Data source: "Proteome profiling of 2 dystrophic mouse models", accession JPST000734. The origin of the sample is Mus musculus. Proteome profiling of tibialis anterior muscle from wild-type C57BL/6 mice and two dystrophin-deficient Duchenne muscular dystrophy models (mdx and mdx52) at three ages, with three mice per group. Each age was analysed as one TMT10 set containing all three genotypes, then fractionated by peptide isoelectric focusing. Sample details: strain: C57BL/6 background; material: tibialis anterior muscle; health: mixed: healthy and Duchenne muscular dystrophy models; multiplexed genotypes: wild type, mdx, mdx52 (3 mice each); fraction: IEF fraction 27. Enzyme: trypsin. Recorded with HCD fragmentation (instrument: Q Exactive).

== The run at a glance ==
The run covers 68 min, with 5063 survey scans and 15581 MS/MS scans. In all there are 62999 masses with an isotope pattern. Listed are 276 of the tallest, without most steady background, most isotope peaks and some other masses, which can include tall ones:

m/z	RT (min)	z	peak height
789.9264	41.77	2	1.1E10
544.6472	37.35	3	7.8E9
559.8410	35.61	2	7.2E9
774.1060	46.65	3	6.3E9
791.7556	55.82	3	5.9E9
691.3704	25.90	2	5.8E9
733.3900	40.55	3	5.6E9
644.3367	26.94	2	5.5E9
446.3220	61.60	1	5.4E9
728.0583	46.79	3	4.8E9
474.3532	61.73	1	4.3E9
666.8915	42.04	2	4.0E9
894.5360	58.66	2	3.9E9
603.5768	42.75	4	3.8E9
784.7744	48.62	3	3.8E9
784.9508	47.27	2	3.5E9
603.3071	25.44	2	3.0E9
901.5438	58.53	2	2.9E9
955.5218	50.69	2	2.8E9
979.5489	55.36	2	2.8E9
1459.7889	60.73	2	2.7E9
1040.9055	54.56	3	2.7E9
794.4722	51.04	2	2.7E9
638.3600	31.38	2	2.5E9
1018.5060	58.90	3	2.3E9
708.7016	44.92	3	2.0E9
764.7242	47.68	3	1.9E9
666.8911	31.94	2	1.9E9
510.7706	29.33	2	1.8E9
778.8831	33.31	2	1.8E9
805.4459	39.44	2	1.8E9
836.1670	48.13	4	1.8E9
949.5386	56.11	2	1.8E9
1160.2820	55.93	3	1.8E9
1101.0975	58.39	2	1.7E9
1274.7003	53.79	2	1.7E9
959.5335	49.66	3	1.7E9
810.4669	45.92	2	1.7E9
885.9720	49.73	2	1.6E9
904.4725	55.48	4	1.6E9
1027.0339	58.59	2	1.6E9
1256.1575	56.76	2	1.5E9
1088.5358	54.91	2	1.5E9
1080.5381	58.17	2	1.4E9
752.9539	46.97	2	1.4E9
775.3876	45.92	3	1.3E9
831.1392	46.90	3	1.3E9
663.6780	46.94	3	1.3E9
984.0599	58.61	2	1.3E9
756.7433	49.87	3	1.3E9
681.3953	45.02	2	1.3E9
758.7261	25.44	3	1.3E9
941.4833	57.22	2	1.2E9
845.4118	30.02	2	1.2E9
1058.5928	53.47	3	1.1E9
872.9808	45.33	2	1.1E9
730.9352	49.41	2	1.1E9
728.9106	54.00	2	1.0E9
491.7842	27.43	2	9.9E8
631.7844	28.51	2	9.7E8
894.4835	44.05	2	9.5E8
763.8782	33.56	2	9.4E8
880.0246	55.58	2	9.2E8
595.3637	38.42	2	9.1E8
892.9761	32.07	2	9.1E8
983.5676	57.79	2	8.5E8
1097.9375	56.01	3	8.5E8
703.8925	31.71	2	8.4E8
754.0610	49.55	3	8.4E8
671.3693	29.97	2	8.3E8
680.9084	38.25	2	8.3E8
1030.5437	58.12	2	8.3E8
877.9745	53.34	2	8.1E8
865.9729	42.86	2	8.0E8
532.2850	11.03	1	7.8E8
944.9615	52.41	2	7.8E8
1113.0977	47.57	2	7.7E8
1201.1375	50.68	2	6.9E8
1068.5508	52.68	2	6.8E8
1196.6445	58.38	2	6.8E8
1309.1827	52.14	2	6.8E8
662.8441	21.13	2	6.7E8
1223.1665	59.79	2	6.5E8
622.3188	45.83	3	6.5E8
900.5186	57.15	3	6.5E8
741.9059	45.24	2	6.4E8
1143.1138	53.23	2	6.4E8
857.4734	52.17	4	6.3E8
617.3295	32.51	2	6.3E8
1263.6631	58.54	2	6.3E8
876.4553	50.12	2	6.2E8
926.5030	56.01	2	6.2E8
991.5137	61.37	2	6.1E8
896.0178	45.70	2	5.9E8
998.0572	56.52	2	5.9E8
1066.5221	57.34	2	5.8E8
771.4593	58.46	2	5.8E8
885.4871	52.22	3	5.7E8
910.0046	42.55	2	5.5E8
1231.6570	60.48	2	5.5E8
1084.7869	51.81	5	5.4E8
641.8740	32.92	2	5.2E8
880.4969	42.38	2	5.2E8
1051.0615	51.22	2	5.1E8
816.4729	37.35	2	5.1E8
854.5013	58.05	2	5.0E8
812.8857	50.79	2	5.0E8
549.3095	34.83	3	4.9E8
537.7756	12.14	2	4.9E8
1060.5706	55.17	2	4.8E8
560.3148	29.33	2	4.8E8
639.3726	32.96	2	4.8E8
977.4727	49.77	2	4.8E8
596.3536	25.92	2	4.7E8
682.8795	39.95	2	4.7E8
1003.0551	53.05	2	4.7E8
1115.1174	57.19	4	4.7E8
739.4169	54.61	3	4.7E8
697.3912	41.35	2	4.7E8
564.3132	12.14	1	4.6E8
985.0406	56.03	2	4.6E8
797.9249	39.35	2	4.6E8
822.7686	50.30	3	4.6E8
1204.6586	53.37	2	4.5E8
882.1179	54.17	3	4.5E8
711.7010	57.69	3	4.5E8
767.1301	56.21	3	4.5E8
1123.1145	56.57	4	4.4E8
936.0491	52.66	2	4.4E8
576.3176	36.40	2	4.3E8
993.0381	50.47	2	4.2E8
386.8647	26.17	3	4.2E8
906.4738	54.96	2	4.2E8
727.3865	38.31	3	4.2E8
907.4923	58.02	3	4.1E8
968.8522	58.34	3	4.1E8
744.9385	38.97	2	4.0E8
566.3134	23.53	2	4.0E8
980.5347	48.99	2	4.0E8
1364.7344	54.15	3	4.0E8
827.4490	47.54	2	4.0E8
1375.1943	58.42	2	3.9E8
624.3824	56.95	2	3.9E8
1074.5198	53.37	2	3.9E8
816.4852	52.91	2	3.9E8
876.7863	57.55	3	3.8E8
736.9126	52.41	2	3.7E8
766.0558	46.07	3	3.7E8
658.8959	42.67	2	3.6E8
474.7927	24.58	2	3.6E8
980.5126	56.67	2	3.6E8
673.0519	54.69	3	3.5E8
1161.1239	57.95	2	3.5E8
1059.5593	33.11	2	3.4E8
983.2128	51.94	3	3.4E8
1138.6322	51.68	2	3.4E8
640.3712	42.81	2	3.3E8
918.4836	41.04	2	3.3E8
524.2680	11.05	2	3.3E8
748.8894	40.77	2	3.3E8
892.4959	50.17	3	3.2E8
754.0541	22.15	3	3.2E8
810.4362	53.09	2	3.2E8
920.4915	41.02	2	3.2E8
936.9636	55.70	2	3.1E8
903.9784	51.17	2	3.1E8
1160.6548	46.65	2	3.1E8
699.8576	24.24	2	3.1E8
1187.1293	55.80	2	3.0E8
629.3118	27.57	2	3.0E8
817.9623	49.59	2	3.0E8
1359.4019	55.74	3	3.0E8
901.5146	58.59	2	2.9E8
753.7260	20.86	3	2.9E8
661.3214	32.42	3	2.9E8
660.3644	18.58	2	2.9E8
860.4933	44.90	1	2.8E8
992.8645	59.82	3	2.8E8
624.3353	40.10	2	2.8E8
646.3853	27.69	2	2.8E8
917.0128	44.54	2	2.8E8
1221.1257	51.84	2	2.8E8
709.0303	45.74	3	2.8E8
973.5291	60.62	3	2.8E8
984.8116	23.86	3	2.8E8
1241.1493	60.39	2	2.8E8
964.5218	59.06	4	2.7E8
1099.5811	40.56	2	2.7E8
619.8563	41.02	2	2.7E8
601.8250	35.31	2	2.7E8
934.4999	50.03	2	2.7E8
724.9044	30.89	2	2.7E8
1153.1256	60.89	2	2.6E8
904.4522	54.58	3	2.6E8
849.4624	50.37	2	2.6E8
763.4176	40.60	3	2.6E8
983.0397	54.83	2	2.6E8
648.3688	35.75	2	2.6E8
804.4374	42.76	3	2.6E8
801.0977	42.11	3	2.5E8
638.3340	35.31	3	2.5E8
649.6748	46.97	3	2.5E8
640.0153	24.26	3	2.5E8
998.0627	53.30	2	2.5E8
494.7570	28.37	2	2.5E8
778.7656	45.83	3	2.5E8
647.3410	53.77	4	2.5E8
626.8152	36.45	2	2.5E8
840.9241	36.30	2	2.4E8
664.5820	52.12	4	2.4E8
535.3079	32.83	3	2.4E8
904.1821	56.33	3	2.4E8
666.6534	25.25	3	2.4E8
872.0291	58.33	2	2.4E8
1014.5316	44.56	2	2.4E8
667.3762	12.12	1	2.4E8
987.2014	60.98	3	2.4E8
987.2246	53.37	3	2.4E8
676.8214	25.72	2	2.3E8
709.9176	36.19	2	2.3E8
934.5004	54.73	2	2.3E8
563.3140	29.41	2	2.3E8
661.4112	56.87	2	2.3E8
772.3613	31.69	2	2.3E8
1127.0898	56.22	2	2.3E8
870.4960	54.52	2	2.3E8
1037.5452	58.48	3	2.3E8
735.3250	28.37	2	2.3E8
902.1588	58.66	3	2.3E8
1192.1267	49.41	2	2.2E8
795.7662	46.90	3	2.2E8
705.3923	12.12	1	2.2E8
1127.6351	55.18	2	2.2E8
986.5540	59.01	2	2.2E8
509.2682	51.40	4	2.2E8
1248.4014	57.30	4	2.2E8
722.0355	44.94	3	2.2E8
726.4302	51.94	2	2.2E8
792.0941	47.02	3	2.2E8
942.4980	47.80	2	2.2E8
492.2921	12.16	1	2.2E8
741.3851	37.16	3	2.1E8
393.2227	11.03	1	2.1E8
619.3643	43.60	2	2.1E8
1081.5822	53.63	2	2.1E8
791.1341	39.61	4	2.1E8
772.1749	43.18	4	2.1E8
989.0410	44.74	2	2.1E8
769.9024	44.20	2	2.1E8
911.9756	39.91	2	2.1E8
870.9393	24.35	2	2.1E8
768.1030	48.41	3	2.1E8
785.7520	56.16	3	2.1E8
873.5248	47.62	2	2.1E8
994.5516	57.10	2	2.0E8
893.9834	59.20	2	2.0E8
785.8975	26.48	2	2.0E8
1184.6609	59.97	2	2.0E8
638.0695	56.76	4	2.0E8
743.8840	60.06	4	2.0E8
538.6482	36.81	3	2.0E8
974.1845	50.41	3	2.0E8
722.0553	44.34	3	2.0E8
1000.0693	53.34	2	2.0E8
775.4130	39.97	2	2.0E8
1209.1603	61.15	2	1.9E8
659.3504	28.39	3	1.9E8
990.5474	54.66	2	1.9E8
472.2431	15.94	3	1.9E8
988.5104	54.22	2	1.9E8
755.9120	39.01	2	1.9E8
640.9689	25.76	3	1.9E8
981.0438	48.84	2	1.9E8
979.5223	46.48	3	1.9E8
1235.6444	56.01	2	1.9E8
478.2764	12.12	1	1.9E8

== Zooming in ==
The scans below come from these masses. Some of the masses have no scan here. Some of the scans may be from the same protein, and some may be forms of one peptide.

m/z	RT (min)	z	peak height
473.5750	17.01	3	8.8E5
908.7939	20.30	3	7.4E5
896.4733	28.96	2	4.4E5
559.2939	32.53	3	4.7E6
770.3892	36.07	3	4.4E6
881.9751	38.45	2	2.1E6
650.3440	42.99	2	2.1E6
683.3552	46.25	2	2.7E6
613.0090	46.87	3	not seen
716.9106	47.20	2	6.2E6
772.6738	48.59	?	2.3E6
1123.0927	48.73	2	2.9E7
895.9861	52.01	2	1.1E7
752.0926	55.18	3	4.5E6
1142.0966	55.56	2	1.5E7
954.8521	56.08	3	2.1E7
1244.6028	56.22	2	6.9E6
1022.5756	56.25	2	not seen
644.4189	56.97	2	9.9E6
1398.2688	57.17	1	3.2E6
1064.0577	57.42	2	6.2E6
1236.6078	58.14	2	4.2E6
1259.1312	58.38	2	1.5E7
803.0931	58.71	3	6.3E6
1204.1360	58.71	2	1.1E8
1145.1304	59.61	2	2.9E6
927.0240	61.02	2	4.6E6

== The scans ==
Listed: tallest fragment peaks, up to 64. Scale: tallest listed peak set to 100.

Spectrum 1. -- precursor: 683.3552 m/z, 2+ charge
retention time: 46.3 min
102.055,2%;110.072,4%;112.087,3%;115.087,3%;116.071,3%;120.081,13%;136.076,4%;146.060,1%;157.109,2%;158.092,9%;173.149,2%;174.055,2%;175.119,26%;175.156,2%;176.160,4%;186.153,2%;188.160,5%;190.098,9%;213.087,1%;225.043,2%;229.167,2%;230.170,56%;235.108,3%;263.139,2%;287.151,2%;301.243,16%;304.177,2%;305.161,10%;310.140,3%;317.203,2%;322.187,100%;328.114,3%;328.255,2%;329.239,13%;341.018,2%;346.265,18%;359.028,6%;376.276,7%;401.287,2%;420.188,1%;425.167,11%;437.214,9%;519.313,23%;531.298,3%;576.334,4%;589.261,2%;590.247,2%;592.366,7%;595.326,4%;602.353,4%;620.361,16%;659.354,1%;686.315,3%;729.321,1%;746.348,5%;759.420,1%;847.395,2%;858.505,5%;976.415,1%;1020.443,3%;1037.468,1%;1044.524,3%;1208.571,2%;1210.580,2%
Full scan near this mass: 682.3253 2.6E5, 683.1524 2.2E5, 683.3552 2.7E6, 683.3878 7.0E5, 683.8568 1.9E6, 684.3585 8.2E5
Peptide call: [+229.1629]-VW[+3.9949]TPPDDFR
Probability correct: 0.90
Runners-up: none close
Protein: Large ribosomal subunit protein uL13m (Mrpl13, Q9D1P0)
Assigned peaks: [(322.187, "y2+"), (230.170, "cleaved tag"), (175.119, "y1+"), (519.313, "b2+"), (620.361, "b3+"), (301.243, "a1+"), (329.239, "b1+"), (120.081, "F immonium"), (425.167, "PPDD internal"), (305.161, "y2-NH3+"), (158.092, "y1-NH3+"), (437.214, "y3+"), (592.366, "a3+"), (746.348, "y6+"), (602.353, "b3-H2O+"), (310.140, "PPD internal"), (1020.443, "y8-NH3+"), (1044.524, "b7+"), (328.114, "PDD internal"), (112.087, "R-NH3 immonium"), (157.109, "y1-H2O+"), (304.177, "y2-H2O+"), (847.395, "y7+"), (729.321, "y6-NH3+"), (213.087, "PD internal"), (420.188, "y3-NH3+"), (1037.468, "y8+")]

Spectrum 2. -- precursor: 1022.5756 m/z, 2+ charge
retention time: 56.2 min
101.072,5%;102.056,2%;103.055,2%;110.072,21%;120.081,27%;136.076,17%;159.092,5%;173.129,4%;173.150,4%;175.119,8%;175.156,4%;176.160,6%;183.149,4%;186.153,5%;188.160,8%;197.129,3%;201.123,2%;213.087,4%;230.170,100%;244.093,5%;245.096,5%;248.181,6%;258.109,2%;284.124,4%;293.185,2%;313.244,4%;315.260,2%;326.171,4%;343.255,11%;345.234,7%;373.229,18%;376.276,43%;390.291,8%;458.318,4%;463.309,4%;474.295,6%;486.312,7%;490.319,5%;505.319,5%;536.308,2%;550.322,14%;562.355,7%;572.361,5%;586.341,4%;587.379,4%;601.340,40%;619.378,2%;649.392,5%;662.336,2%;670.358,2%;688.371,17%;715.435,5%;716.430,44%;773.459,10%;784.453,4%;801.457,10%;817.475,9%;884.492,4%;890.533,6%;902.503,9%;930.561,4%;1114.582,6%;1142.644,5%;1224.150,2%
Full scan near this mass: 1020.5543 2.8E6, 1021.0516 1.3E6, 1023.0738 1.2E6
Peptide call: [+229.1629]-E[+14.0157]LDSITPDITPGWK[+229.1629]
Probability correct: 0.90
Runners-up: none close
Protein: MICOS complex subunit Mic60 (Immt, Q8CAQ8)
Assigned peaks: [(230.170, "cleaved tag"), (716.430, "y4+"), (376.276, "y1+"), (601.340, "b3+"), (373.229, "b1+"), (688.371, "b4+"), (773.459, "a5+"), (801.457, "b5+"), (902.503, "b6+"), (817.475, "y5+"), (486.312, "b2+"), (345.234, "a1+"), (562.355, "y2+"), (1114.582, "b8+"), (1142.644, "y8+"), (159.092, "W immonium"), (884.492, "b6-H2O+"), (213.087, "PD internal"), (930.561, "y6+"), (326.171, "PDI internal"), (173.129, "SI-CO internal"), (458.318, "a2+"), (619.378, "y3+"), (670.358, "b4-H2O+"), (201.123, "SI internal")]

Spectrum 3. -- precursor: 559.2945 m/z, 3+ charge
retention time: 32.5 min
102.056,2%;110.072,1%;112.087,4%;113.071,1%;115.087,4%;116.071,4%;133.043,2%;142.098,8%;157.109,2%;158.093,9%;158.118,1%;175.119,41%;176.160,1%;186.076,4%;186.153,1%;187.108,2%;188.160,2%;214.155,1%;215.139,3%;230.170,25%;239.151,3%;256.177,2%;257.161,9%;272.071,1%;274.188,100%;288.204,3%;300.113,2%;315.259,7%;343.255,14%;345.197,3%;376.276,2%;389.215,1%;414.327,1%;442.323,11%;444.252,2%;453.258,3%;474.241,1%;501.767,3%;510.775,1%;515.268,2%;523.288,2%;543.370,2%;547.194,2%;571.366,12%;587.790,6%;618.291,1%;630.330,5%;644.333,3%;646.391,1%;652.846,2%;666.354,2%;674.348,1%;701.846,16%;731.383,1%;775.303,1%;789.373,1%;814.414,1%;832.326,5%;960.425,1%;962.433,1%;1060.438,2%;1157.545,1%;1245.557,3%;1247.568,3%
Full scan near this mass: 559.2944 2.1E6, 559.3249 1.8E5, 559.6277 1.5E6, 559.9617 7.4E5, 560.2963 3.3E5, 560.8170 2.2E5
Peptide call: [+229.1629]-IVEC[+57.0215]RDDGIDVR
Probability correct: 0.99
Runners-up: none close
Protein: E3 ubiquitin-protein ligase HECTD3 (Hectd3, Q3U487)
Assigned peaks: [(274.188, "y2+"), (175.119, "y1+"), (230.170, "cleaved tag"), (701.846, "b10++"), (343.255, "b1+"), (571.366, "b3+"), (442.323, "b2+"), (158.093, "y1-NH3+"), (257.161, "y2-NH3+"), (315.259, "a1+"), (587.790, "b8++"), (112.087, "R-NH3 immonium"), (501.767, "b6++"), (644.333, "b9++"), (547.194, "C[+57.0215]RDD internal"), (133.043, "C(cam) immonium"), (256.177, "y2-H2O+"), (543.370, "a3+"), (157.109, "y1-H2O+"), (444.252, "b5++"), (102.056, "E immonium"), (1157.545, "b8-NH3+"), (789.373, "y7+"), (674.348, "y6+"), (389.215, "y3+"), (414.327, "a2+")]

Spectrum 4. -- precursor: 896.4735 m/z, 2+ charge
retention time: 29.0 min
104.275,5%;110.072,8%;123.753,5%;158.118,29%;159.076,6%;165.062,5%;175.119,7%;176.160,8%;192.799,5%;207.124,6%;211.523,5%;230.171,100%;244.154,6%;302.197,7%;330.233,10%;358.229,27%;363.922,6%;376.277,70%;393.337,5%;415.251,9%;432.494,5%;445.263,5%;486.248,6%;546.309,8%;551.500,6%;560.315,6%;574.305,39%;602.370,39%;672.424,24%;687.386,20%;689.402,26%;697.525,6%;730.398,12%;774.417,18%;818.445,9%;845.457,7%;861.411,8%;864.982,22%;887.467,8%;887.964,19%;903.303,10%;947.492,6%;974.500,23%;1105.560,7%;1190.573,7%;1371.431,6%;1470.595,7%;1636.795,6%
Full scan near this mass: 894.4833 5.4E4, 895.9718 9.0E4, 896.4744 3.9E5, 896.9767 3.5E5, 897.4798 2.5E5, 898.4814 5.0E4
Peptide call: [+229.1629]-QSELSAEESPEK[+229.1629]
Probability correct: 0.99
Runners-up: none close
Protein: Coiled-coil domain-containing protein 93 (Ccdc93, Q7TQK5)
Assigned peaks: [(230.171, "cleaved tag"), (376.277, "y1+"), (574.305, "b3+"), (602.370, "y3+"), (358.229, "b1+"), (689.402, "y4+"), (974.500, "b7+"), (687.386, "b4+"), (887.964, "parent-NH3++"), (774.417, "b5+"), (330.233, "a1+"), (818.445, "y5+"), (546.309, "a3+"), (887.467, "parent-H2O++"), (845.457, "b6+"), (1105.560, "y8+"), (1190.573, "b9+"), (947.492, "y6+"), (159.076, "SA internal"), (445.263, "b2+")]

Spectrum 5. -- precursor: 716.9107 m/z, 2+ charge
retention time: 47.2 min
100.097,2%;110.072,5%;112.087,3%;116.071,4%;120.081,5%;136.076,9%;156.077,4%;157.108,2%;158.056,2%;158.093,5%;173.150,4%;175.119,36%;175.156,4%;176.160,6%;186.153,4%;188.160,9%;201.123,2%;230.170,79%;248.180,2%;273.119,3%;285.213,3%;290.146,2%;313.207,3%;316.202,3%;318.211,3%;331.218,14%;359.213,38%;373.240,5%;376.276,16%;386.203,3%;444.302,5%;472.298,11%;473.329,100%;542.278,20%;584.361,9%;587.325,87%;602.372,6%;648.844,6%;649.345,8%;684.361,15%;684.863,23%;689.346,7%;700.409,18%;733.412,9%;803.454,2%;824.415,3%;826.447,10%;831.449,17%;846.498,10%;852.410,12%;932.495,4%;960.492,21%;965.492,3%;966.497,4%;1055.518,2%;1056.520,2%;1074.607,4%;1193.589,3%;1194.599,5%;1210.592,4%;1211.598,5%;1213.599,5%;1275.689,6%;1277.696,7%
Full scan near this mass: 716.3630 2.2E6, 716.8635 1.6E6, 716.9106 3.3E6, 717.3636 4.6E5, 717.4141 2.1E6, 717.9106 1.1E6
Peptide call: [+229.1629]-ELDIMEPK[+229.1629]
Probability correct: 0.99
Runners-up: none close
Protein: 26S proteasome non-ATPase regulatory subunit 2 (Psmd2, Q8VDM4)
Assigned peaks: [(473.329, "y2+"), (587.325, "b3+"), (230.170, "cleaved tag"), (359.213, "b1+"), (960.492, "b6+"), (700.409, "b4+"), (831.449, "b5+"), (376.276, "y1+"), (331.218, "a1+"), (472.298, "b2+"), (846.498, "y5+"), (733.412, "y4+"), (584.361, "y3-H2O+"), (602.372, "y3+"), (444.302, "a2+"), (1074.607, "y7+"), (932.495, "a6+"), (803.454, "a5+")]

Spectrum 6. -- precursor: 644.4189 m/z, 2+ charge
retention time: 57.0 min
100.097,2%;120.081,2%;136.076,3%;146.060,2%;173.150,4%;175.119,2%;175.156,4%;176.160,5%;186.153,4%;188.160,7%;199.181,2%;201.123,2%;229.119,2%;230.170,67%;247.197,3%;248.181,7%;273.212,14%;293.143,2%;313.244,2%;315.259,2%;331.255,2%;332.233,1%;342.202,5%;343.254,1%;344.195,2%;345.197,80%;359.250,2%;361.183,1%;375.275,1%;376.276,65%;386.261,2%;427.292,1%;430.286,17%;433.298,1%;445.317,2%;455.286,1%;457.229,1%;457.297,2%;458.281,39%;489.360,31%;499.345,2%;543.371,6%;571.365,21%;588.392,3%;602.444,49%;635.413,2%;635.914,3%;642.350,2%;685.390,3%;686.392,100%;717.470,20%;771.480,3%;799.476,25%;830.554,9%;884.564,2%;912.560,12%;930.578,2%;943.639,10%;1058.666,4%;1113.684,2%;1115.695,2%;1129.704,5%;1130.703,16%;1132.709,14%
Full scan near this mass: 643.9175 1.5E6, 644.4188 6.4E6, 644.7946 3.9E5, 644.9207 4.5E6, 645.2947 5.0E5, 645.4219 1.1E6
Peptide call: [+229.1629]-DIIDIIK[+229.1629]
Probability correct: 0.40
Runners-up: [+229.1629]-DLLDLIK[+229.1629] (prob. 0.40); [+229.1629]-DLLDIIK[+229.1629] (prob. 0.05); [+229.1629]-DILDLLK[+229.1629] (prob. 0.05)
These differ only by I and L, which have the same mass.
Protein: Unconventional myosin-Ie (Myo1e, E9Q634) (or a close relative)
Assigned peaks, assuming the first: [(686.392, "b4+"), (345.197, "b1+"), (230.170, "cleaved tag"), (376.276, "y1+"), (602.444, "y3+"), (458.281, "b2+"), (489.360, "y2+"), (799.476, "b5+"), (571.365, "b3+"), (717.470, "y4+"), (430.286, "a2+"), (912.560, "b6+"), (943.639, "y6+"), (830.554, "y5+"), (543.371, "a3+"), (342.202, "IID internal"), (771.480, "a5+"), (635.914, "parent-H2O++ M+1"), (201.123, "ID-CO internal"), (229.119, "ID internal"), (359.250, "y1-NH3+"), (884.564, "a6+"), (635.413, "parent-H2O++"), (455.286, "IIDI internal")]

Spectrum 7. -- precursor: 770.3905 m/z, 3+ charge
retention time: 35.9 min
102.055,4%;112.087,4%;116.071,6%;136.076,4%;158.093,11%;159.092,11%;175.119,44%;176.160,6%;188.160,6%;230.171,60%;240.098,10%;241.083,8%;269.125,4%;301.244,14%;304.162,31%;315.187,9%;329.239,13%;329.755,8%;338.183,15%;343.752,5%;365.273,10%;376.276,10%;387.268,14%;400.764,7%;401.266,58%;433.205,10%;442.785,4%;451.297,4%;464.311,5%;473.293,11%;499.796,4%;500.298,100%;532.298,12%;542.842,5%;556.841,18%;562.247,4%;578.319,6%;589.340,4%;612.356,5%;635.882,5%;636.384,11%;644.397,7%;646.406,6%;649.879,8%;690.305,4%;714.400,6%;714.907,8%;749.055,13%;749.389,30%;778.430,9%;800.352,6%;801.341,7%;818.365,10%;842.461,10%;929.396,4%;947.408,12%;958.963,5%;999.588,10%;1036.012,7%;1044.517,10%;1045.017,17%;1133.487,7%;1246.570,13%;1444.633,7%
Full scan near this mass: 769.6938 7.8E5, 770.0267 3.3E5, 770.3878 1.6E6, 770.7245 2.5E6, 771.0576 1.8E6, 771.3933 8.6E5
Peptide call: [+229.1629]-VK[+229.1629]DM[+15.9949]DLWEQQEEER
Probability correct: 0.99
Runners-up: none close
Protein: Eukaryotic translation initiation factor 3 subunit A (Eif3a, P23116)
Assigned peaks: [(230.171, "cleaved tag"), (401.266, "b3++"), (175.119, "y1+"), (304.162, "y2+"), (749.389, "parent-CH4SO+++ M+1"), (301.244, "a1+"), (1246.570, "y9+"), (749.055, "parent-CH4SO+++"), (329.239, "b1+"), (947.408, "y7+"), (532.298, "b5++"), (159.092, "W immonium"), (158.093, "y1-NH3+"), (433.205, "y3+"), (818.365, "y6+"), (999.588, "b5-CH4SO+"), (1133.487, "y8+"), (801.341, "y6-NH3+"), (1444.633, "y11-CH4SO+"), (800.352, "y6-H2O+"), (343.752, "b2++"), (929.396, "y7-H2O+"), (690.305, "y5+"), (102.055, "E immonium"), (112.087, "R-NH3 immonium"), (562.247, "y4+")]

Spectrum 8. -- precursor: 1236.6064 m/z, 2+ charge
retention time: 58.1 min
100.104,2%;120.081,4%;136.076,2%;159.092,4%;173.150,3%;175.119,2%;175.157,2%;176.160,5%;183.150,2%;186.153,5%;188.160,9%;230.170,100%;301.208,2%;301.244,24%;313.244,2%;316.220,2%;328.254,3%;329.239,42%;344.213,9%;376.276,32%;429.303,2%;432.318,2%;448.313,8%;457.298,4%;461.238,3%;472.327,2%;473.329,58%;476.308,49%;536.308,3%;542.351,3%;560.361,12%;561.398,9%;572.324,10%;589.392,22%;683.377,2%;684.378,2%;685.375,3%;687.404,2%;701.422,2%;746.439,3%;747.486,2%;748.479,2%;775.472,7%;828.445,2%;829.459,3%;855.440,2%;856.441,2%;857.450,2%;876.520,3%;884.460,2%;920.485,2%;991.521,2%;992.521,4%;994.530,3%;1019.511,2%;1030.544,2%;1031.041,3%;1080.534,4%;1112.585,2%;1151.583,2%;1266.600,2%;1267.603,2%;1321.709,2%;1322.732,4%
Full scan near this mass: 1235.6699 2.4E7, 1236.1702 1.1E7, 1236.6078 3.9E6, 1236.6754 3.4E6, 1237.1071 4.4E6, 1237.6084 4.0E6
Peptide call: [+229.1629]-VFIWTC[+57.0215]DDASGNMWSPK[+229.1629]
Probability correct: 0.99
Runners-up: none close
Protein: Protein SEC13 homolog (Sec13, Q9D1M0)
Assigned peaks: [(230.170, "cleaved tag"), (473.329, "y2+"), (476.308, "b2+"), (329.239, "b1+"), (376.276, "y1+"), (301.244, "a1+"), (589.392, "b3+"), (560.361, "y3+"), (561.398, "a3+"), (448.313, "a2+"), (775.472, "b4+"), (159.092, "W immonium"), (120.081, "F immonium"), (542.351, "y3-H2O+"), (746.439, "y4+"), (876.520, "b5+"), (1267.603, "b8+ M+1"), (991.521, "y6+"), (1151.583, "b7+"), (1266.600, "b8+"), (1030.544, "y7-H2O+")]

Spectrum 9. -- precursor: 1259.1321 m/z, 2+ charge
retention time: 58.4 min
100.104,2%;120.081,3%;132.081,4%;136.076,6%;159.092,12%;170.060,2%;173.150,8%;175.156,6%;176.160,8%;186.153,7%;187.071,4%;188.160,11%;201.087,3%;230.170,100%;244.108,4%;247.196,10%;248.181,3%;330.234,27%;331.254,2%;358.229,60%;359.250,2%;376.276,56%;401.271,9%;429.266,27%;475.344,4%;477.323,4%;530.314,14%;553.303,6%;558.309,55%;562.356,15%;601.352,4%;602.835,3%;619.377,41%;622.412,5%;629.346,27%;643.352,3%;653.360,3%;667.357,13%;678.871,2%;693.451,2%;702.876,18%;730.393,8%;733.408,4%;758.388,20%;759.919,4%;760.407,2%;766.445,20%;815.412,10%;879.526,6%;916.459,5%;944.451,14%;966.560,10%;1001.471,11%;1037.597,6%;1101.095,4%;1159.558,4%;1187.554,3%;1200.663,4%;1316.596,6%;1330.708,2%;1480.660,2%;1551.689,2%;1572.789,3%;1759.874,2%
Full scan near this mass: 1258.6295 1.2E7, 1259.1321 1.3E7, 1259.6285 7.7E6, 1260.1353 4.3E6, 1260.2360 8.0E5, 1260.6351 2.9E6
Peptide call: [+229.1629]-QAEAEGEGWEYASLFGWK[+229.1629] picked at isotope +1
Probability correct: 0.99
Runners-up: none close
Protein: Dysferlin (Dysf, Q9ESD7)
Assigned peaks: [(230.170, "cleaved tag"), (358.229, "b1+"), (376.276, "y1+"), (558.309, "b3+"), (619.377, "y3+"), (429.266, "b2+"), (330.234, "a1+"), (629.346, "b4+"), (766.445, "y4+"), (758.388, "b5+"), (562.356, "y2+"), (944.451, "b7+"), (530.314, "a3+"), (159.092, "W immonium"), (1001.471, "b8+"), (966.560, "y6+"), (815.412, "b6+"), (401.271, "a2+"), (730.393, "a5+"), (1037.597, "y7+"), (1316.596, "b10+"), (136.076, "Y immonium"), (879.526, "y5+"), (916.459, "a7+"), (1200.663, "y8+"), (1159.558, "a9+"), (244.108, "GW internal"), (601.352, "a4+"), (187.071, "EG internal"), (120.081, "F immonium"), (201.087, "AE internal"), (1187.554, "b9+"), (359.250, "y1-NH3+")]

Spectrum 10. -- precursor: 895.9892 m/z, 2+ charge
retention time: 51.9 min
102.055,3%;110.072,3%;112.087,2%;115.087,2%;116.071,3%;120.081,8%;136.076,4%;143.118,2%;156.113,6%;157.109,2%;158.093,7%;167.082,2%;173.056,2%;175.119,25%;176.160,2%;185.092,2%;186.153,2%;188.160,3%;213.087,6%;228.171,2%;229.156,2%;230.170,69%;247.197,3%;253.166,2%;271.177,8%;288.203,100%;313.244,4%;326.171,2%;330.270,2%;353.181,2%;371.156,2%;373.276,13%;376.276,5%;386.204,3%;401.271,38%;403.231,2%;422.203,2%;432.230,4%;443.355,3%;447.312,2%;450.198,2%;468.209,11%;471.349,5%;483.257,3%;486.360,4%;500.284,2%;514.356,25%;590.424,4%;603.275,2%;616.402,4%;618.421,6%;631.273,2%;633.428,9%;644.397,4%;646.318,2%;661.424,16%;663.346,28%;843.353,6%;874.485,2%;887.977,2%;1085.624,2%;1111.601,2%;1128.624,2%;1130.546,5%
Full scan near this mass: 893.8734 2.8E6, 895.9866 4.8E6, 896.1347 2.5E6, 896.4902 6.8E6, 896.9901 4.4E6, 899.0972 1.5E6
Peptide call: unknown

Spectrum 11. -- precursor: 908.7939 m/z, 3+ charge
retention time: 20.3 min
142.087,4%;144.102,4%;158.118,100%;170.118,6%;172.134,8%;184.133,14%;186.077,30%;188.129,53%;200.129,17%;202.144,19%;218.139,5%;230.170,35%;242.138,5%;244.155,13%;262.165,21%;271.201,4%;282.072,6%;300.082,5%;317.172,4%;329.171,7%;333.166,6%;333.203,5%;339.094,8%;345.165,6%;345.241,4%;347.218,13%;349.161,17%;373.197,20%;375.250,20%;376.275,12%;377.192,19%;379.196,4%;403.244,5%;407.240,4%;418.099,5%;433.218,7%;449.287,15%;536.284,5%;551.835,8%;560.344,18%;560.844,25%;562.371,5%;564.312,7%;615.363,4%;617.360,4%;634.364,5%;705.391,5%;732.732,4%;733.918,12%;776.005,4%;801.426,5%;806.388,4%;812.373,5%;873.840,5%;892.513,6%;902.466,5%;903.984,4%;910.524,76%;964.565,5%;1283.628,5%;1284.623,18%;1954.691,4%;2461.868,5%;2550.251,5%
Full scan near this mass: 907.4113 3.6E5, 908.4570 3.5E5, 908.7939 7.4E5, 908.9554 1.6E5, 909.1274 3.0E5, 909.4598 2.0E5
Peptide call: unassigned

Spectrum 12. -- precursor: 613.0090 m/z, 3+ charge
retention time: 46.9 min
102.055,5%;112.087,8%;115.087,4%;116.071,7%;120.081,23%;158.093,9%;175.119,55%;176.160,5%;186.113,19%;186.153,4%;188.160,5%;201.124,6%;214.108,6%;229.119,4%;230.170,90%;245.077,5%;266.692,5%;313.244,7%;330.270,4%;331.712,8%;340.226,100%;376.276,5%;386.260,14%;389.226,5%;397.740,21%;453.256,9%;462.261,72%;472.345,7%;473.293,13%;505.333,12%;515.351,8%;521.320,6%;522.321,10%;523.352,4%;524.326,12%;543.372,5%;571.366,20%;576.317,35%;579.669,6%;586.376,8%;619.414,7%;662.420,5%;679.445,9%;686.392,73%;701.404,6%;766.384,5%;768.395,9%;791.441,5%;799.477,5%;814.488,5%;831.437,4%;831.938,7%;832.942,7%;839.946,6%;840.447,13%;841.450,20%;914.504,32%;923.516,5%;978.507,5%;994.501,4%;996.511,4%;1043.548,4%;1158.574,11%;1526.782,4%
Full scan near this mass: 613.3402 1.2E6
Peptide call: [+229.1629]-LK[+100.0160]DIDEDFK[+229.1629]R
Probability correct: 0.90
Runners-up: none close
Protein: Atlastin-2 (Atl2, Q6PA06)
Assigned peaks: [(340.226, "y3++"), (230.170, "cleaved tag"), (686.392, "b3+"), (462.261, "y5++"), (175.119, "y1+"), (576.317, "y7++"), (914.504, "b5+"), (120.081, "F immonium"), (397.740, "y4++"), (571.366, "b2+"), (505.333, "FK[+229.1629] internal"), (1158.574, "b7+"), (158.093, "y1-NH3+"), (453.256, "y5-H2O++"), (679.445, "y3+"), (112.087, "R-NH3 immonium"), (515.351, "y2-NH3+"), (331.712, "y3-NH3++"), (201.124, "DI-CO internal"), (923.516, "y5+"), (662.420, "y3-NH3+"), (389.226, "y4-NH3++"), (799.477, "b4+"), (245.077, "DE internal"), (543.372, "a2+"), (266.692, "y2++"), (102.055, "E immonium"), (229.119, "DI internal"), (1043.548, "b6+")]

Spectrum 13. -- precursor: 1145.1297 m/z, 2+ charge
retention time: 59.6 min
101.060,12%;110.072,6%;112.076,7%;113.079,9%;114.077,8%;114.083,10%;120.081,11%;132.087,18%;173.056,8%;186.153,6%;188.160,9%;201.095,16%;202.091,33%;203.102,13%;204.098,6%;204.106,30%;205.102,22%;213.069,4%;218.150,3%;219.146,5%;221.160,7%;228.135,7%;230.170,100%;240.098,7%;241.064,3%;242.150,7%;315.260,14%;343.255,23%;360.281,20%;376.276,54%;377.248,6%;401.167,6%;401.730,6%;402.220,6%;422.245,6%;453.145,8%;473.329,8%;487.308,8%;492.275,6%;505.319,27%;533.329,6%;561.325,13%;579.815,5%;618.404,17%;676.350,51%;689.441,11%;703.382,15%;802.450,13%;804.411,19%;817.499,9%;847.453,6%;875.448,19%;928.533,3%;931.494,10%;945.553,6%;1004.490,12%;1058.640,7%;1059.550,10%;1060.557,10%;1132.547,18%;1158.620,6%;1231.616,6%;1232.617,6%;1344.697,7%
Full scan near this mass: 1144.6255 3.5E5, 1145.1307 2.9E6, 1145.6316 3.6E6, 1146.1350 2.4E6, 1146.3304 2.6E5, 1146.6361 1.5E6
Peptide call: [+229.1629]-LW[+31.9898]DQAEQVLQQALEK[+229.1629]
Probability correct: 0.90
Runners-up: none close
Protein: Threonine--tRNA ligase, mitochondrial (Tars2, Q3UQ84)
Assigned peaks: [(230.170, "cleaved tag"), (376.276, "y1+"), (676.350, "b3+"), (505.319, "y2+"), (343.255, "b1+"), (875.448, "b5+"), (804.411, "b4+"), (1132.547, "b7+"), (618.404, "y3+"), (315.260, "a1+"), (561.325, "b2+"), (1004.490, "b6+"), (689.441, "y4+"), (817.499, "y5+"), (487.308, "y2-H2O+"), (1058.640, "y7+"), (1344.697, "b9+"), (1232.617, "b8+ M+1"), (1231.616, "b8+"), (847.453, "a5+"), (533.329, "a2+"), (945.553, "y6+"), (928.533, "y6-NH3+")]

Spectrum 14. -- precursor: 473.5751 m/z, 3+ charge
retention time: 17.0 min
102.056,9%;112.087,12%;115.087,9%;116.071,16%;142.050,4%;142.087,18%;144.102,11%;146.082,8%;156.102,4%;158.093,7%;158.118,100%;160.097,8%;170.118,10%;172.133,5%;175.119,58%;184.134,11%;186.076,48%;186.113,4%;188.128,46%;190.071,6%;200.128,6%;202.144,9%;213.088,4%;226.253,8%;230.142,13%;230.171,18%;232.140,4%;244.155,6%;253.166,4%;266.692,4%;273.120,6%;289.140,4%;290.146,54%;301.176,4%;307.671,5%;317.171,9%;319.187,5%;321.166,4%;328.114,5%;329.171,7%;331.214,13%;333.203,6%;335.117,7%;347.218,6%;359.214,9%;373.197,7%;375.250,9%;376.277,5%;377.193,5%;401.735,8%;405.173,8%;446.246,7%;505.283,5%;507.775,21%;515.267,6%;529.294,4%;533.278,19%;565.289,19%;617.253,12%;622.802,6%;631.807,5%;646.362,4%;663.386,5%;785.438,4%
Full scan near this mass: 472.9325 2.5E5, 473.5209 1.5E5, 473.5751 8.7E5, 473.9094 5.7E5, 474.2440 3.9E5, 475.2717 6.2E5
Peptide call: [+229.1629]-ESSLRPDDDR
Probability correct: 0.99
Runners-up: none close
Protein: Eukaryotic translation initiation factor 3 subunit A (Eif3a, P23116)
Assigned peaks: [(175.119, "y1+"), (290.146, "y2+"), (507.775, "b7++"), (565.289, "b8++"), (533.278, "b3+"), (230.171, "cleaved tag"), (331.214, "a1+"), (112.087, "R-NH3 immonium"), (617.253, "y5+"), (359.214, "b1+"), (102.056, "E immonium"), (401.735, "b5++"), (405.173, "y3+"), (158.093, "y1-NH3+"), (446.246, "b2+"), (515.267, "b3-H2O+"), (273.120, "y2-NH3+"), (622.802, "b9++"), (328.114, "PDD internal"), (505.283, "a3+"), (646.362, "b4+"), (785.438, "b5-NH3+")]

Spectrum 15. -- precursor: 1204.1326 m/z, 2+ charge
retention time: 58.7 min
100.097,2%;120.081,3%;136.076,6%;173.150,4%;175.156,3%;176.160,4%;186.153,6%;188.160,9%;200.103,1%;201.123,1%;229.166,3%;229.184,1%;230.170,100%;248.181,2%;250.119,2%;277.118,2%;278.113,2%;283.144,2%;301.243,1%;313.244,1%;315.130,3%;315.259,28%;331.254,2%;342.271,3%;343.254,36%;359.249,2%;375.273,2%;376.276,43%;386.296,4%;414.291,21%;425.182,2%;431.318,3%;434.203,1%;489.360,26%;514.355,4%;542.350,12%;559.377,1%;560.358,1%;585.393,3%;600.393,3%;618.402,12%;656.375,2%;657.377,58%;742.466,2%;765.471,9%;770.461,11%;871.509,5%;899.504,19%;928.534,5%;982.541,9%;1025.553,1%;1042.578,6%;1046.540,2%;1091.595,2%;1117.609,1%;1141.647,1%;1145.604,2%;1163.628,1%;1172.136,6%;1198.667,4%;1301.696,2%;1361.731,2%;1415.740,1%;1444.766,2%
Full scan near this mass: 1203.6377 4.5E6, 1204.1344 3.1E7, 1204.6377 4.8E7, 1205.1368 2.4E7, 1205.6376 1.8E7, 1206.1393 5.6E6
Peptide call: [+229.1629]-IAQDLEM[+15.9949]YGVNYFEIK[+229.1629]
Probability correct: 0.99
Runners-up: none close
Protein: Radixin (Rdx, P26043)
Assigned peaks: [(230.170, "cleaved tag"), (657.377, "b4+"), (376.276, "y1+"), (343.254, "b1+"), (315.259, "a1+"), (489.360, "y2+"), (414.291, "b2+"), (899.504, "b6+"), (542.350, "b3+"), (618.402, "y3+"), (770.461, "b5+"), (982.541, "b7-CH4SO+"), (765.471, "y4+"), (136.076, "Y immonium"), (1042.578, "y6+"), (1172.136, "parent-CH4SO++"), (928.534, "y5+"), (871.509, "a6+"), (1198.667, "y8+"), (514.355, "a3+"), (386.296, "a2+"), (600.393, "y3-H2O+"), (120.081, "F immonium"), (315.130, "AQD internal"), (1145.604, "b8-CH4SO+"), (742.466, "a5+"), (1361.731, "y9+"), (1444.766, "y10-CH4SO+"), (278.113, "NY internal"), (250.119, "NY-CO internal"), (1046.540, "b7+"), (425.182, "NYF internal"), (359.249, "y1-NH3+"), (1301.696, "b10-CH4SO+"), (277.118, "FE internal"), (1415.740, "b11-CH4SO+"), (200.103, "AQ internal"), (434.203, "YGVN internal"), (1141.647, "y7+"), (1025.553, "y6-NH3+")]

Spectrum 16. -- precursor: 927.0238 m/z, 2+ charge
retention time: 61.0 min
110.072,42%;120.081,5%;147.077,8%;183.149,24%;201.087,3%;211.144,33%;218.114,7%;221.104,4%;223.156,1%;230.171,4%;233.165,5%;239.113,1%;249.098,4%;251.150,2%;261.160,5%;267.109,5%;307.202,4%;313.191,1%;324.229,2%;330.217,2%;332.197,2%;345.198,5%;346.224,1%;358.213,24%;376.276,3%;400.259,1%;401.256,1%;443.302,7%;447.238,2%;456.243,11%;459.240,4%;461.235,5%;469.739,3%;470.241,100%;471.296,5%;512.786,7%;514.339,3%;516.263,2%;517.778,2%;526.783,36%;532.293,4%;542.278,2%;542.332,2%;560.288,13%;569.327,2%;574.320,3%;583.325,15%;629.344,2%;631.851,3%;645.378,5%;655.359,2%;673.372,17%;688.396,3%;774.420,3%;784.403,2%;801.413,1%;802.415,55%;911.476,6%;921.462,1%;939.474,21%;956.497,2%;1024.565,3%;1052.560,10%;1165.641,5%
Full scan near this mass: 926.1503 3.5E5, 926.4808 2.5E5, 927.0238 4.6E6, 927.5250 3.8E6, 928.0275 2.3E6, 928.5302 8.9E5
Peptide call: [+229.1629]-DNTIEHLLPLFLAQ
Probability correct: 0.99
Runners-up: none close
Protein: Serine/threonine-protein phosphatase 2A 65 kDa regulatory subunit A alpha isoform (Ppp2r1a, Q76MZ3)
Assigned peaks: [(802.415, "b5+"), (110.072, "H immonium"), (526.783, "b7++"), (211.144, "LP internal"), (358.213, "PLF internal"), (183.149, "LP-CO internal"), (939.474, "b6+"), (673.372, "b4+"), (583.325, "b8++"), (560.288, "b3+"), (1052.560, "b7+"), (147.077, "y1+"), (218.114, "y2+"), (911.476, "a6+"), (345.198, "b1+"), (1165.641, "b8+"), (261.160, "LF internal"), (461.235, "y4-NH3+"), (471.296, "LPLF internal"), (267.109, "EH internal"), (120.081, "F immonium"), (233.165, "LF-CO internal"), (645.378, "a4+"), (249.098, "EH-H2O internal"), (230.171, "cleaved tag"), (459.240, "b2+"), (532.293, "a3+"), (774.420, "a5+"), (631.851, "b9++"), (574.320, "y5-NH3+"), (201.087, "y2-NH3+"), (1024.565, "a7+"), (542.278, "b3-H2O+"), (251.150, "HL internal"), (324.229, "LLP internal"), (655.359, "b4-H2O+"), (517.778, "b7-H2O++"), (542.332, "PLFLA internal"), (784.403, "b5-H2O+"), (332.197, "FLA internal"), (239.113, "EH-CO internal"), (921.462, "b6-H2O+"), (223.156, "HL-CO internal")]

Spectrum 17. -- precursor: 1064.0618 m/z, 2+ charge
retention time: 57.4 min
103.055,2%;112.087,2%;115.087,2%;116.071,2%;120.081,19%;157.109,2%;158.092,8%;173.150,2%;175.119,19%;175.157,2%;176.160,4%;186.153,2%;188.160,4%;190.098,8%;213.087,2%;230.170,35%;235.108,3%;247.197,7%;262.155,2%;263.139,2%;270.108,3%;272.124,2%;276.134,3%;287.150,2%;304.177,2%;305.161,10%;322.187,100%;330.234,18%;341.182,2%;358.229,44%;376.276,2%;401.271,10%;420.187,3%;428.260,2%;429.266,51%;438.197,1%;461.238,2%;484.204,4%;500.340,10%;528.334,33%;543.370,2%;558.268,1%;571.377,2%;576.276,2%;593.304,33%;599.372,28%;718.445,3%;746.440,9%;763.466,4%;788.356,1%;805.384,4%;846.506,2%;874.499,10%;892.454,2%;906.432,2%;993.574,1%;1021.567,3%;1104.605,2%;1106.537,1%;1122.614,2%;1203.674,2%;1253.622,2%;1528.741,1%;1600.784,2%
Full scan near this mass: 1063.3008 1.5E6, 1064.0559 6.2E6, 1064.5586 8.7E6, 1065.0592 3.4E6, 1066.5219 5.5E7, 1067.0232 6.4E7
Peptide call: [+229.1629]-QAVAFQFTVTPDGVDFR
Probability correct: 0.99
Runners-up: none close
Protein: Carnitine O-palmitoyltransferase 1, muscle isoform (Cpt1b, Q924X2)
Assigned peaks: [(322.187, "y2+"), (429.266, "b2+"), (358.229, "b1+"), (230.170, "cleaved tag"), (528.334, "b3+"), (593.304, "y5+"), (599.372, "b4+"), (120.081, "F immonium"), (175.119, "y1+"), (330.234, "a1+"), (874.499, "b6+"), (401.271, "a2+"), (500.340, "a3+"), (305.161, "y2-NH3+"), (746.440, "b5+"), (158.092, "y1-NH3+"), (484.204, "PDGVD internal"), (805.384, "y7+"), (718.445, "a5+"), (1021.567, "b7+"), (276.134, "FQ internal"), (420.187, "y3-NH3+"), (270.108, "PDG internal"), (112.087, "R-NH3 immonium"), (213.087, "PD internal"), (1104.605, "b8-H2O+"), (1122.614, "b8+"), (272.124, "DGV internal"), (157.109, "y1-H2O+"), (906.432, "y8+"), (576.276, "y5-NH3+"), (571.377, "a4+"), (846.506, "a6+"), (1203.674, "b9-H2O+"), (304.177, "y2-H2O+"), (1253.622, "y11+"), (1528.741, "y13+"), (788.356, "y7-NH3+"), (993.574, "a7+")]

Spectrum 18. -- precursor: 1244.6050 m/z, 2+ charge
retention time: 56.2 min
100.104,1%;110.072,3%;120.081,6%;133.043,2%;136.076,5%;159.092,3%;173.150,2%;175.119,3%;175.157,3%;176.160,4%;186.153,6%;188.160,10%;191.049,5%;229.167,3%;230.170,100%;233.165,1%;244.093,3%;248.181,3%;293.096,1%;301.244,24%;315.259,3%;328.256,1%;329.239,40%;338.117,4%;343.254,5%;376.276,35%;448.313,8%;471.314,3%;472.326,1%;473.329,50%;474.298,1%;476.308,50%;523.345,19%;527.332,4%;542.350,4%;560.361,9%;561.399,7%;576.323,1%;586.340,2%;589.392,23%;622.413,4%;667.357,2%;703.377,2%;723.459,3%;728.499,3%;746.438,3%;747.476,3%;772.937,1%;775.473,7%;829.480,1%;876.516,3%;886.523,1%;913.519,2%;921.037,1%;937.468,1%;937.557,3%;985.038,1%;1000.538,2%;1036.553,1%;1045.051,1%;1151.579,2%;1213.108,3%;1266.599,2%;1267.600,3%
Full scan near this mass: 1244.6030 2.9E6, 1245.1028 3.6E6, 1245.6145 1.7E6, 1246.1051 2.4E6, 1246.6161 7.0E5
Relative to scan 8, this peptide measures about 16.00 Da heavier. Shared peaks include that scan's b4+, b5+, b7+, b8+, y1+, y2+, y3+ and y4+.
Peptide call: [+229.1629]-VFIWTC[+57.0215]DDASGNM[+15.9949]WSPK[+229.1629]
Probability correct: 0.99
Runners-up: none close
Protein: Protein SEC13 homolog (Sec13, Q9D1M0)
Assigned peaks: [(230.170, "cleaved tag"), (473.329, "y2+"), (476.308, "b2+"), (329.239, "b1+"), (376.276, "y1+"), (301.244, "a1+"), (589.392, "b3+"), (560.361, "y3+"), (448.313, "a2+"), (561.399, "a3+"), (775.473, "b4+"), (120.081, "F immonium"), (542.350, "y3-H2O+"), (876.516, "b5+"), (747.476, "a4+"), (746.438, "y4+"), (159.092, "W immonium"), (1267.600, "b8+ M+1"), (1151.579, "b7+"), (1266.599, "b8+"), (133.043, "C(cam) immonium"), (1000.538, "y7-CH4SO+"), (1036.553, "b6+"), (829.480, "y5-CH4SO+")]

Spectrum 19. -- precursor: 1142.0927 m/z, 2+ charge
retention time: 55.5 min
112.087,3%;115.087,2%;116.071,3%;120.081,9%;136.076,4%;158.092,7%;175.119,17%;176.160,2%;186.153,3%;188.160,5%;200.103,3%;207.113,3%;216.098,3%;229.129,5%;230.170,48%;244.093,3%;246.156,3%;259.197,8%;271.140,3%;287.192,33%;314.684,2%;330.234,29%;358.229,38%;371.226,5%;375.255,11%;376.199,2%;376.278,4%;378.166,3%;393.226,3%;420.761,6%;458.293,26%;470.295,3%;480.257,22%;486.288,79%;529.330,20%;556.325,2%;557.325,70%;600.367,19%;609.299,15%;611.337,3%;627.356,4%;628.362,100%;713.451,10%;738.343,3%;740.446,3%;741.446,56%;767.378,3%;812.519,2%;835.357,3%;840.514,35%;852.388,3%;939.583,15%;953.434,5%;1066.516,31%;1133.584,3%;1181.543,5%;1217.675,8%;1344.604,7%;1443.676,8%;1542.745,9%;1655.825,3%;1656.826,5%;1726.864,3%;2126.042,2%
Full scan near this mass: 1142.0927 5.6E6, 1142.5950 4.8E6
Peptide call: [+229.1629]-GAQAAIVVYDITNEESFAR
Probability correct: 0.99
Runners-up: none close
Protein: Ras-related protein Rab-5A (Rab5a, Q9CQD1)
Assigned peaks: [(628.362, "b5+"), (486.288, "b3+"), (557.325, "b4+"), (741.446, "b6+"), (230.170, "cleaved tag"), (358.229, "b2+"), (840.514, "b7+"), (287.192, "b1+"), (1066.516, "y9+"), (330.234, "a2+"), (458.293, "a3+"), (480.257, "y4+"), (529.330, "a4+"), (600.367, "a5+"), (175.119, "y1+"), (939.583, "b8+"), (609.299, "y5+"), (713.451, "a6+"), (120.081, "F immonium"), (1542.745, "y13+"), (1443.676, "y12+"), (1217.675, "b10+"), (259.197, "a1+"), (1344.604, "y11+"), (158.092, "y1-NH3+"), (953.434, "y8+"), (1181.543, "y10+"), (1656.826, "y14+ M+1"), (229.129, "y2-NH3+"), (136.076, "Y immonium"), (378.166, "VYD internal"), (1726.864, "y15+"), (246.156, "y2+"), (852.388, "y7+"), (393.226, "y3+"), (738.343, "y6+"), (200.103, "AQ internal"), (1655.825, "y14+"), (216.098, "TN internal"), (112.087, "R-NH3 immonium"), (611.337, "b5-NH3+"), (244.093, "NE internal"), (271.140, "AQA internal"), (1133.584, "parent-NH3++"), (835.357, "y7-NH3+"), (376.199, "y3-NH3+"), (812.519, "a7+")]

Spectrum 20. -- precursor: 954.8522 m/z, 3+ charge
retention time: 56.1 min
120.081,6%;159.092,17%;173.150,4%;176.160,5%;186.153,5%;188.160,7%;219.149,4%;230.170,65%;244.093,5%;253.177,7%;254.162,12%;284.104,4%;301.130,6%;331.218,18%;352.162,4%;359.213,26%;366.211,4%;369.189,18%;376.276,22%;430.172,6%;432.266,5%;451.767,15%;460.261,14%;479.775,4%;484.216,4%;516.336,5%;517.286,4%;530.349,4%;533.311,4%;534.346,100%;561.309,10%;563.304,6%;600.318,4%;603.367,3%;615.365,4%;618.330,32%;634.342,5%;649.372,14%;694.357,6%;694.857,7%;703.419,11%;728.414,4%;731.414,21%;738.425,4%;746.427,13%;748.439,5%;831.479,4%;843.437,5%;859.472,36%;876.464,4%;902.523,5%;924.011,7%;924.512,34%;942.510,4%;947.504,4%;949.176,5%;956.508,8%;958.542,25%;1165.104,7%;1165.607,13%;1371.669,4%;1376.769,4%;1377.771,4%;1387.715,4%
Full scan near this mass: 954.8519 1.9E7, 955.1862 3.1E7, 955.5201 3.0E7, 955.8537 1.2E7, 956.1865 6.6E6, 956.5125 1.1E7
Peptide call: [+229.1629]-ETTGIQVWNEVFVIDRPN[+0.9840]GTK[+229.1629]
Probability correct: 0.99
Runners-up: none close
Protein: Atlastin-2 (Atl2, Q6PA06)
Assigned peaks: [(534.346, "y3+"), (230.170, "cleaved tag"), (859.472, "b6+"), (618.330, "b4+"), (359.213, "b1+"), (958.542, "b7+"), (376.276, "y1+"), (731.414, "b5+"), (331.218, "a1+"), (369.189, "DRP internal"), (159.092, "W immonium"), (451.767, "y6++"), (649.372, "y4+"), (460.261, "b2+"), (746.427, "y5+"), (1165.607, "b18++ M+1"), (254.162, "RP internal"), (703.419, "a5+"), (561.309, "b3+"), (1165.104, "b18++"), (301.130, "WN internal"), (430.172, "WNE internal"), (120.081, "F immonium"), (244.093, "NE internal"), (432.266, "a2+"), (902.523, "y6+"), (516.336, "y3-H2O+"), (949.176, "parent-NH3+++"), (738.425, "y11++"), (1377.771, "y10+ M+1"), (728.414, "y5-H2O+"), (1376.769, "y10+"), (831.479, "a6+"), (484.216, "DRPN[+0.9840] internal"), (600.318, "b4-H2O+"), (533.311, "a3+"), (1387.715, "b10+")]

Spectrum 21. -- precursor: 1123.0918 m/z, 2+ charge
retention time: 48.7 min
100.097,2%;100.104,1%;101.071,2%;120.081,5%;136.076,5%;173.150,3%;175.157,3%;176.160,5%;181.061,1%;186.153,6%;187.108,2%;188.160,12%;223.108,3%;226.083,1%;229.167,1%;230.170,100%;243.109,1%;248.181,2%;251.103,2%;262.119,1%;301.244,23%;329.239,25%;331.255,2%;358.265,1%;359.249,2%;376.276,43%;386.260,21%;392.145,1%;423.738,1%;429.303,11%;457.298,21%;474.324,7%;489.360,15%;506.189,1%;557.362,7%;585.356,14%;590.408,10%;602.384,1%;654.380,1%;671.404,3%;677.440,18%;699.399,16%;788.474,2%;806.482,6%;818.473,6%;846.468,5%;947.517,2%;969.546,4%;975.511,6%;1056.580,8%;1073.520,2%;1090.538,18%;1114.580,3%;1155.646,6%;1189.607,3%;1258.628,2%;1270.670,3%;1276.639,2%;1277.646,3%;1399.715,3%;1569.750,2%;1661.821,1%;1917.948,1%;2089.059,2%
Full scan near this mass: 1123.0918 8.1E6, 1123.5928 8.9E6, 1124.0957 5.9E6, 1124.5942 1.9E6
Peptide call: [+229.1629]-VGAQNFEDVSYESTLK[+229.1629]
Probability correct: 0.99
Runners-up: none close
Protein: Thimet oligopeptidase (Thop1, Q8C1A5)
Assigned peaks: [(230.170, "cleaved tag"), (376.276, "y1+"), (329.239, "b1+"), (301.244, "a1+"), (386.260, "b2+"), (457.298, "b3+"), (677.440, "y4+"), (1090.538, "b8+"), (699.399, "b5+"), (489.360, "y2+"), (585.356, "b4+"), (429.303, "a3+"), (590.408, "y3+"), (1056.580, "y7+"), (557.362, "a4+"), (1155.646, "y8+"), (818.473, "a6+"), (975.511, "b7+"), (806.482, "y5+"), (120.081, "F immonium"), (846.468, "b6+"), (136.076, "Y immonium"), (969.546, "y6+"), (671.404, "a5+"), (1270.670, "y9+"), (1189.607, "b9+"), (1114.580, "parent-NH3++"), (1399.715, "y10+"), (1277.646, "b10+ M+1"), (223.108, "SY-CO internal"), (947.517, "a7+"), (1073.520, "b8-NH3+"), (1276.639, "b10+"), (1258.628, "b10-H2O+"), (101.071, "Q immonium"), (187.108, "VS internal"), (359.249, "y1-NH3+"), (788.474, "y5-H2O+"), (251.103, "SY internal"), (243.109, "QN internal"), (506.189, "NFED internal"), (358.265, "a2+"), (392.145, "FED internal"), (262.119, "NF internal")]

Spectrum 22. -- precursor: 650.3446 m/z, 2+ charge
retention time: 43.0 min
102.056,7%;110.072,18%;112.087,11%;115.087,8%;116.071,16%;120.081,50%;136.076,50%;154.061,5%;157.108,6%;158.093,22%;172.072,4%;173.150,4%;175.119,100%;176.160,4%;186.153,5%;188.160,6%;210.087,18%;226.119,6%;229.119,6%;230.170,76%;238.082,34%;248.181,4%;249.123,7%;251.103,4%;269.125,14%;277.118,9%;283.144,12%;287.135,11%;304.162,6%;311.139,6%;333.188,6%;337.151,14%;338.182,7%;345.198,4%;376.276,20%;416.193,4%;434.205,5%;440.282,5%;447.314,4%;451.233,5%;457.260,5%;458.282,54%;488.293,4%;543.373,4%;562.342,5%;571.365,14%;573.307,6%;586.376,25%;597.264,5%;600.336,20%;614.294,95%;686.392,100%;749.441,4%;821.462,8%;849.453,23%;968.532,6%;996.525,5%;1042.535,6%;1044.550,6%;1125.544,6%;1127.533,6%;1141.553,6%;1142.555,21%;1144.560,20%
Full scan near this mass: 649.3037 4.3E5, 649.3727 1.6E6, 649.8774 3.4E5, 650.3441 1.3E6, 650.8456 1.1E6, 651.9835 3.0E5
Peptide call: [+229.1629]-K[+100.0160]IDYFER
Probability correct: 0.90
Runners-up: none close
Protein: Eukaryotic translation initiation factor 3 subunit A (Eif3a, P23116)
Assigned peaks: [(175.119, "y1+"), (686.392, "b3+"), (614.294, "y4+"), (230.170, "cleaved tag"), (458.282, "b1+"), (136.076, "Y immonium"), (120.081, "F immonium"), (849.453, "b4+"), (158.093, "y1-NH3+"), (571.365, "b2+"), (283.144, "YF-CO internal"), (287.135, "y2-NH3+"), (112.087, "R-NH3 immonium"), (277.118, "FE internal"), (821.462, "a4+"), (249.123, "FE-CO internal"), (102.056, "E immonium"), (968.532, "a5+"), (157.108, "y1-H2O+"), (304.162, "y2+"), (229.119, "ID internal"), (311.139, "YF internal"), (597.264, "y4-NH3+"), (451.233, "y3+"), (996.525, "b5+"), (434.205, "y3-NH3+"), (543.373, "a2+")]

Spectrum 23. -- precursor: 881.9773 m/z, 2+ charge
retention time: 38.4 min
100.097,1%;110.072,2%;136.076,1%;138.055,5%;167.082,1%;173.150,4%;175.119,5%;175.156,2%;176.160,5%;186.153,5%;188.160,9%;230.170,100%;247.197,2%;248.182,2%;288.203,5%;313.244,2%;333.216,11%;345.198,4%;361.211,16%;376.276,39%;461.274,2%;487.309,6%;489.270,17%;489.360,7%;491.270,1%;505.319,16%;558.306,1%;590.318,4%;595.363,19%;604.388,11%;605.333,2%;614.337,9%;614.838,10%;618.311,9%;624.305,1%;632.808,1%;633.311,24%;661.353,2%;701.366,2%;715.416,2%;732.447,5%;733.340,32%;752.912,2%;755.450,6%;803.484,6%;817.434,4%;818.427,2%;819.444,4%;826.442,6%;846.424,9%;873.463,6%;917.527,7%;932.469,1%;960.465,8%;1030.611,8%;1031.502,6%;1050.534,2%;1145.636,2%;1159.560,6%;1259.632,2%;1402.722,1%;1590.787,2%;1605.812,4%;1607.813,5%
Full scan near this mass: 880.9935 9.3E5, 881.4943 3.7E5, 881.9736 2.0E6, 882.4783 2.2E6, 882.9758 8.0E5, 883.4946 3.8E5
Peptide call: [+229.1629]-MQEDLNAQVEK[+229.1629]
Probability correct: 0.99
Runners-up: none close
Protein: Selenoprotein S (Selenos, Q9BCZ4)
Assigned peaks: [(230.170, "cleaved tag"), (376.276, "y1+"), (733.340, "b4+"), (489.270, "b2+"), (361.211, "b1+"), (505.319, "y2+"), (604.388, "y3+"), (333.216, "a1+"), (618.311, "b3+"), (846.424, "b5+"), (1030.611, "y7+"), (960.465, "b6+"), (917.527, "y6+"), (803.484, "y5+"), (873.463, "parent-NH3++"), (1031.502, "b7+"), (1159.560, "b8+"), (487.309, "y2-H2O+"), (732.447, "y4+"), (590.318, "a3+"), (818.427, "a5+"), (1145.636, "y8+"), (715.416, "y4-NH3+"), (461.274, "a2+"), (932.469, "a6+")]

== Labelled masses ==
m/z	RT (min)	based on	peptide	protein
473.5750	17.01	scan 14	[+229.1629]-ESSLRPDDDR	Eif3a
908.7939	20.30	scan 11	not assigned	-
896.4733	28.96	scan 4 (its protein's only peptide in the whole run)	[+229.1629]-QSELSAEESPEK[+229.1629]	Ccdc93 (rests on one peptide)
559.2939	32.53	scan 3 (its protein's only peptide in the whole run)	[+229.1629]-IVEC[+57.0215]RDDGIDVR	Hectd3 (rests on one peptide)
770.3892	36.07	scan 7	[+229.1629]-VK[+229.1629]DM[+15.9949]DLWEQQEEER	Eif3a
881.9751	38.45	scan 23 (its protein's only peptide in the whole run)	[+229.1629]-MQEDLNAQVEK[+229.1629]	Selenos (rests on one peptide)
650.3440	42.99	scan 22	[+229.1629]-K[+100.0160]IDYFER	Eif3a
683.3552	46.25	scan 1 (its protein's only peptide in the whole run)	[+229.1629]-VW[+3.9949]TPPDDFR	Mrpl13 (rests on one peptide)
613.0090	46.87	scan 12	[+229.1629]-LK[+100.0160]DIDEDFK[+229.1629]R	Atl2
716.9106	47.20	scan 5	[+229.1629]-ELDIMEPK[+229.1629]	Psmd2
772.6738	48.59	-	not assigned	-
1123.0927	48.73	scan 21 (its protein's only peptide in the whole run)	[+229.1629]-VGAQNFEDVSYESTLK[+229.1629]	Thop1 (rests on one peptide)
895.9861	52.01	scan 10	not assigned	-
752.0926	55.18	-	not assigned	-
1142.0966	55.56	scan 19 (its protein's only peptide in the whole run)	[+229.1629]-GAQAAIVVYDITNEESFAR	Rab5a (rests on one peptide)
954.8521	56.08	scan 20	[+229.1629]-ETTGIQVWNEVFVIDRPN[+0.9840]GTK[+229.1629]	Atl2
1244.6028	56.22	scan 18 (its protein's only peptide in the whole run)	[+229.1629]-VFIWTC[+57.0215]DDASGNM[+15.9949]WSPK[+229.1629]	Sec13 (rests on one peptide)
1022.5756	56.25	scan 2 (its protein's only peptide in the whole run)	[+229.1629]-E[+14.0157]LDSITPDITPGWK[+229.1629]	Immt (rests on one peptide)
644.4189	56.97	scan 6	[+229.1629]-DIIDIIK[+229.1629] (I or L uncertain)	Myo1e (or a close relative)
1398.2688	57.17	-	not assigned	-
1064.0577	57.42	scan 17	[+229.1629]-QAVAFQFTVTPDGVDFR	Cpt1b
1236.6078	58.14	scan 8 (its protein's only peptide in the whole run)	[+229.1629]-VFIWTC[+57.0215]DDASGNMWSPK[+229.1629]	Sec13 (rests on one peptide)
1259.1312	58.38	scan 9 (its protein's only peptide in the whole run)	[+229.1629]-QAEAEGEGWEYASLFGWK[+229.1629] picked at isotope +1	Dysf (rests on one peptide)
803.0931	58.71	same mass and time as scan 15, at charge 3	[+229.1629]-IAQDLEM[+15.9949]YGVNYFEIK[+229.1629]	Rdx
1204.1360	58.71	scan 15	[+229.1629]-IAQDLEM[+15.9949]YGVNYFEIK[+229.1629]	Rdx
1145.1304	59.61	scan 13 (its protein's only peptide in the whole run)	[+229.1629]-LW[+31.9898]DQAEQVLQQALEK[+229.1629]	Tars2 (rests on one peptide)
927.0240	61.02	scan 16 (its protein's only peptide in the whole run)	[+229.1629]-DNTIEHLLPLFLAQ	Ppp2r1a (rests on one peptide)

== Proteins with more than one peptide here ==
- Scans 7, 14 and 22: 3 peptides of Eukaryotic translation initiation factor 3 subunit A (Eif3a, P23116). These scans cover residues 694-700, 719-732 and 947-956 of its 1344 residues.
- Scans 12 and 20: 2 peptides of Atlastin-2 (Atl2, Q6PA06). These scans cover residues 146-166 and 313-322 of its 583 residues.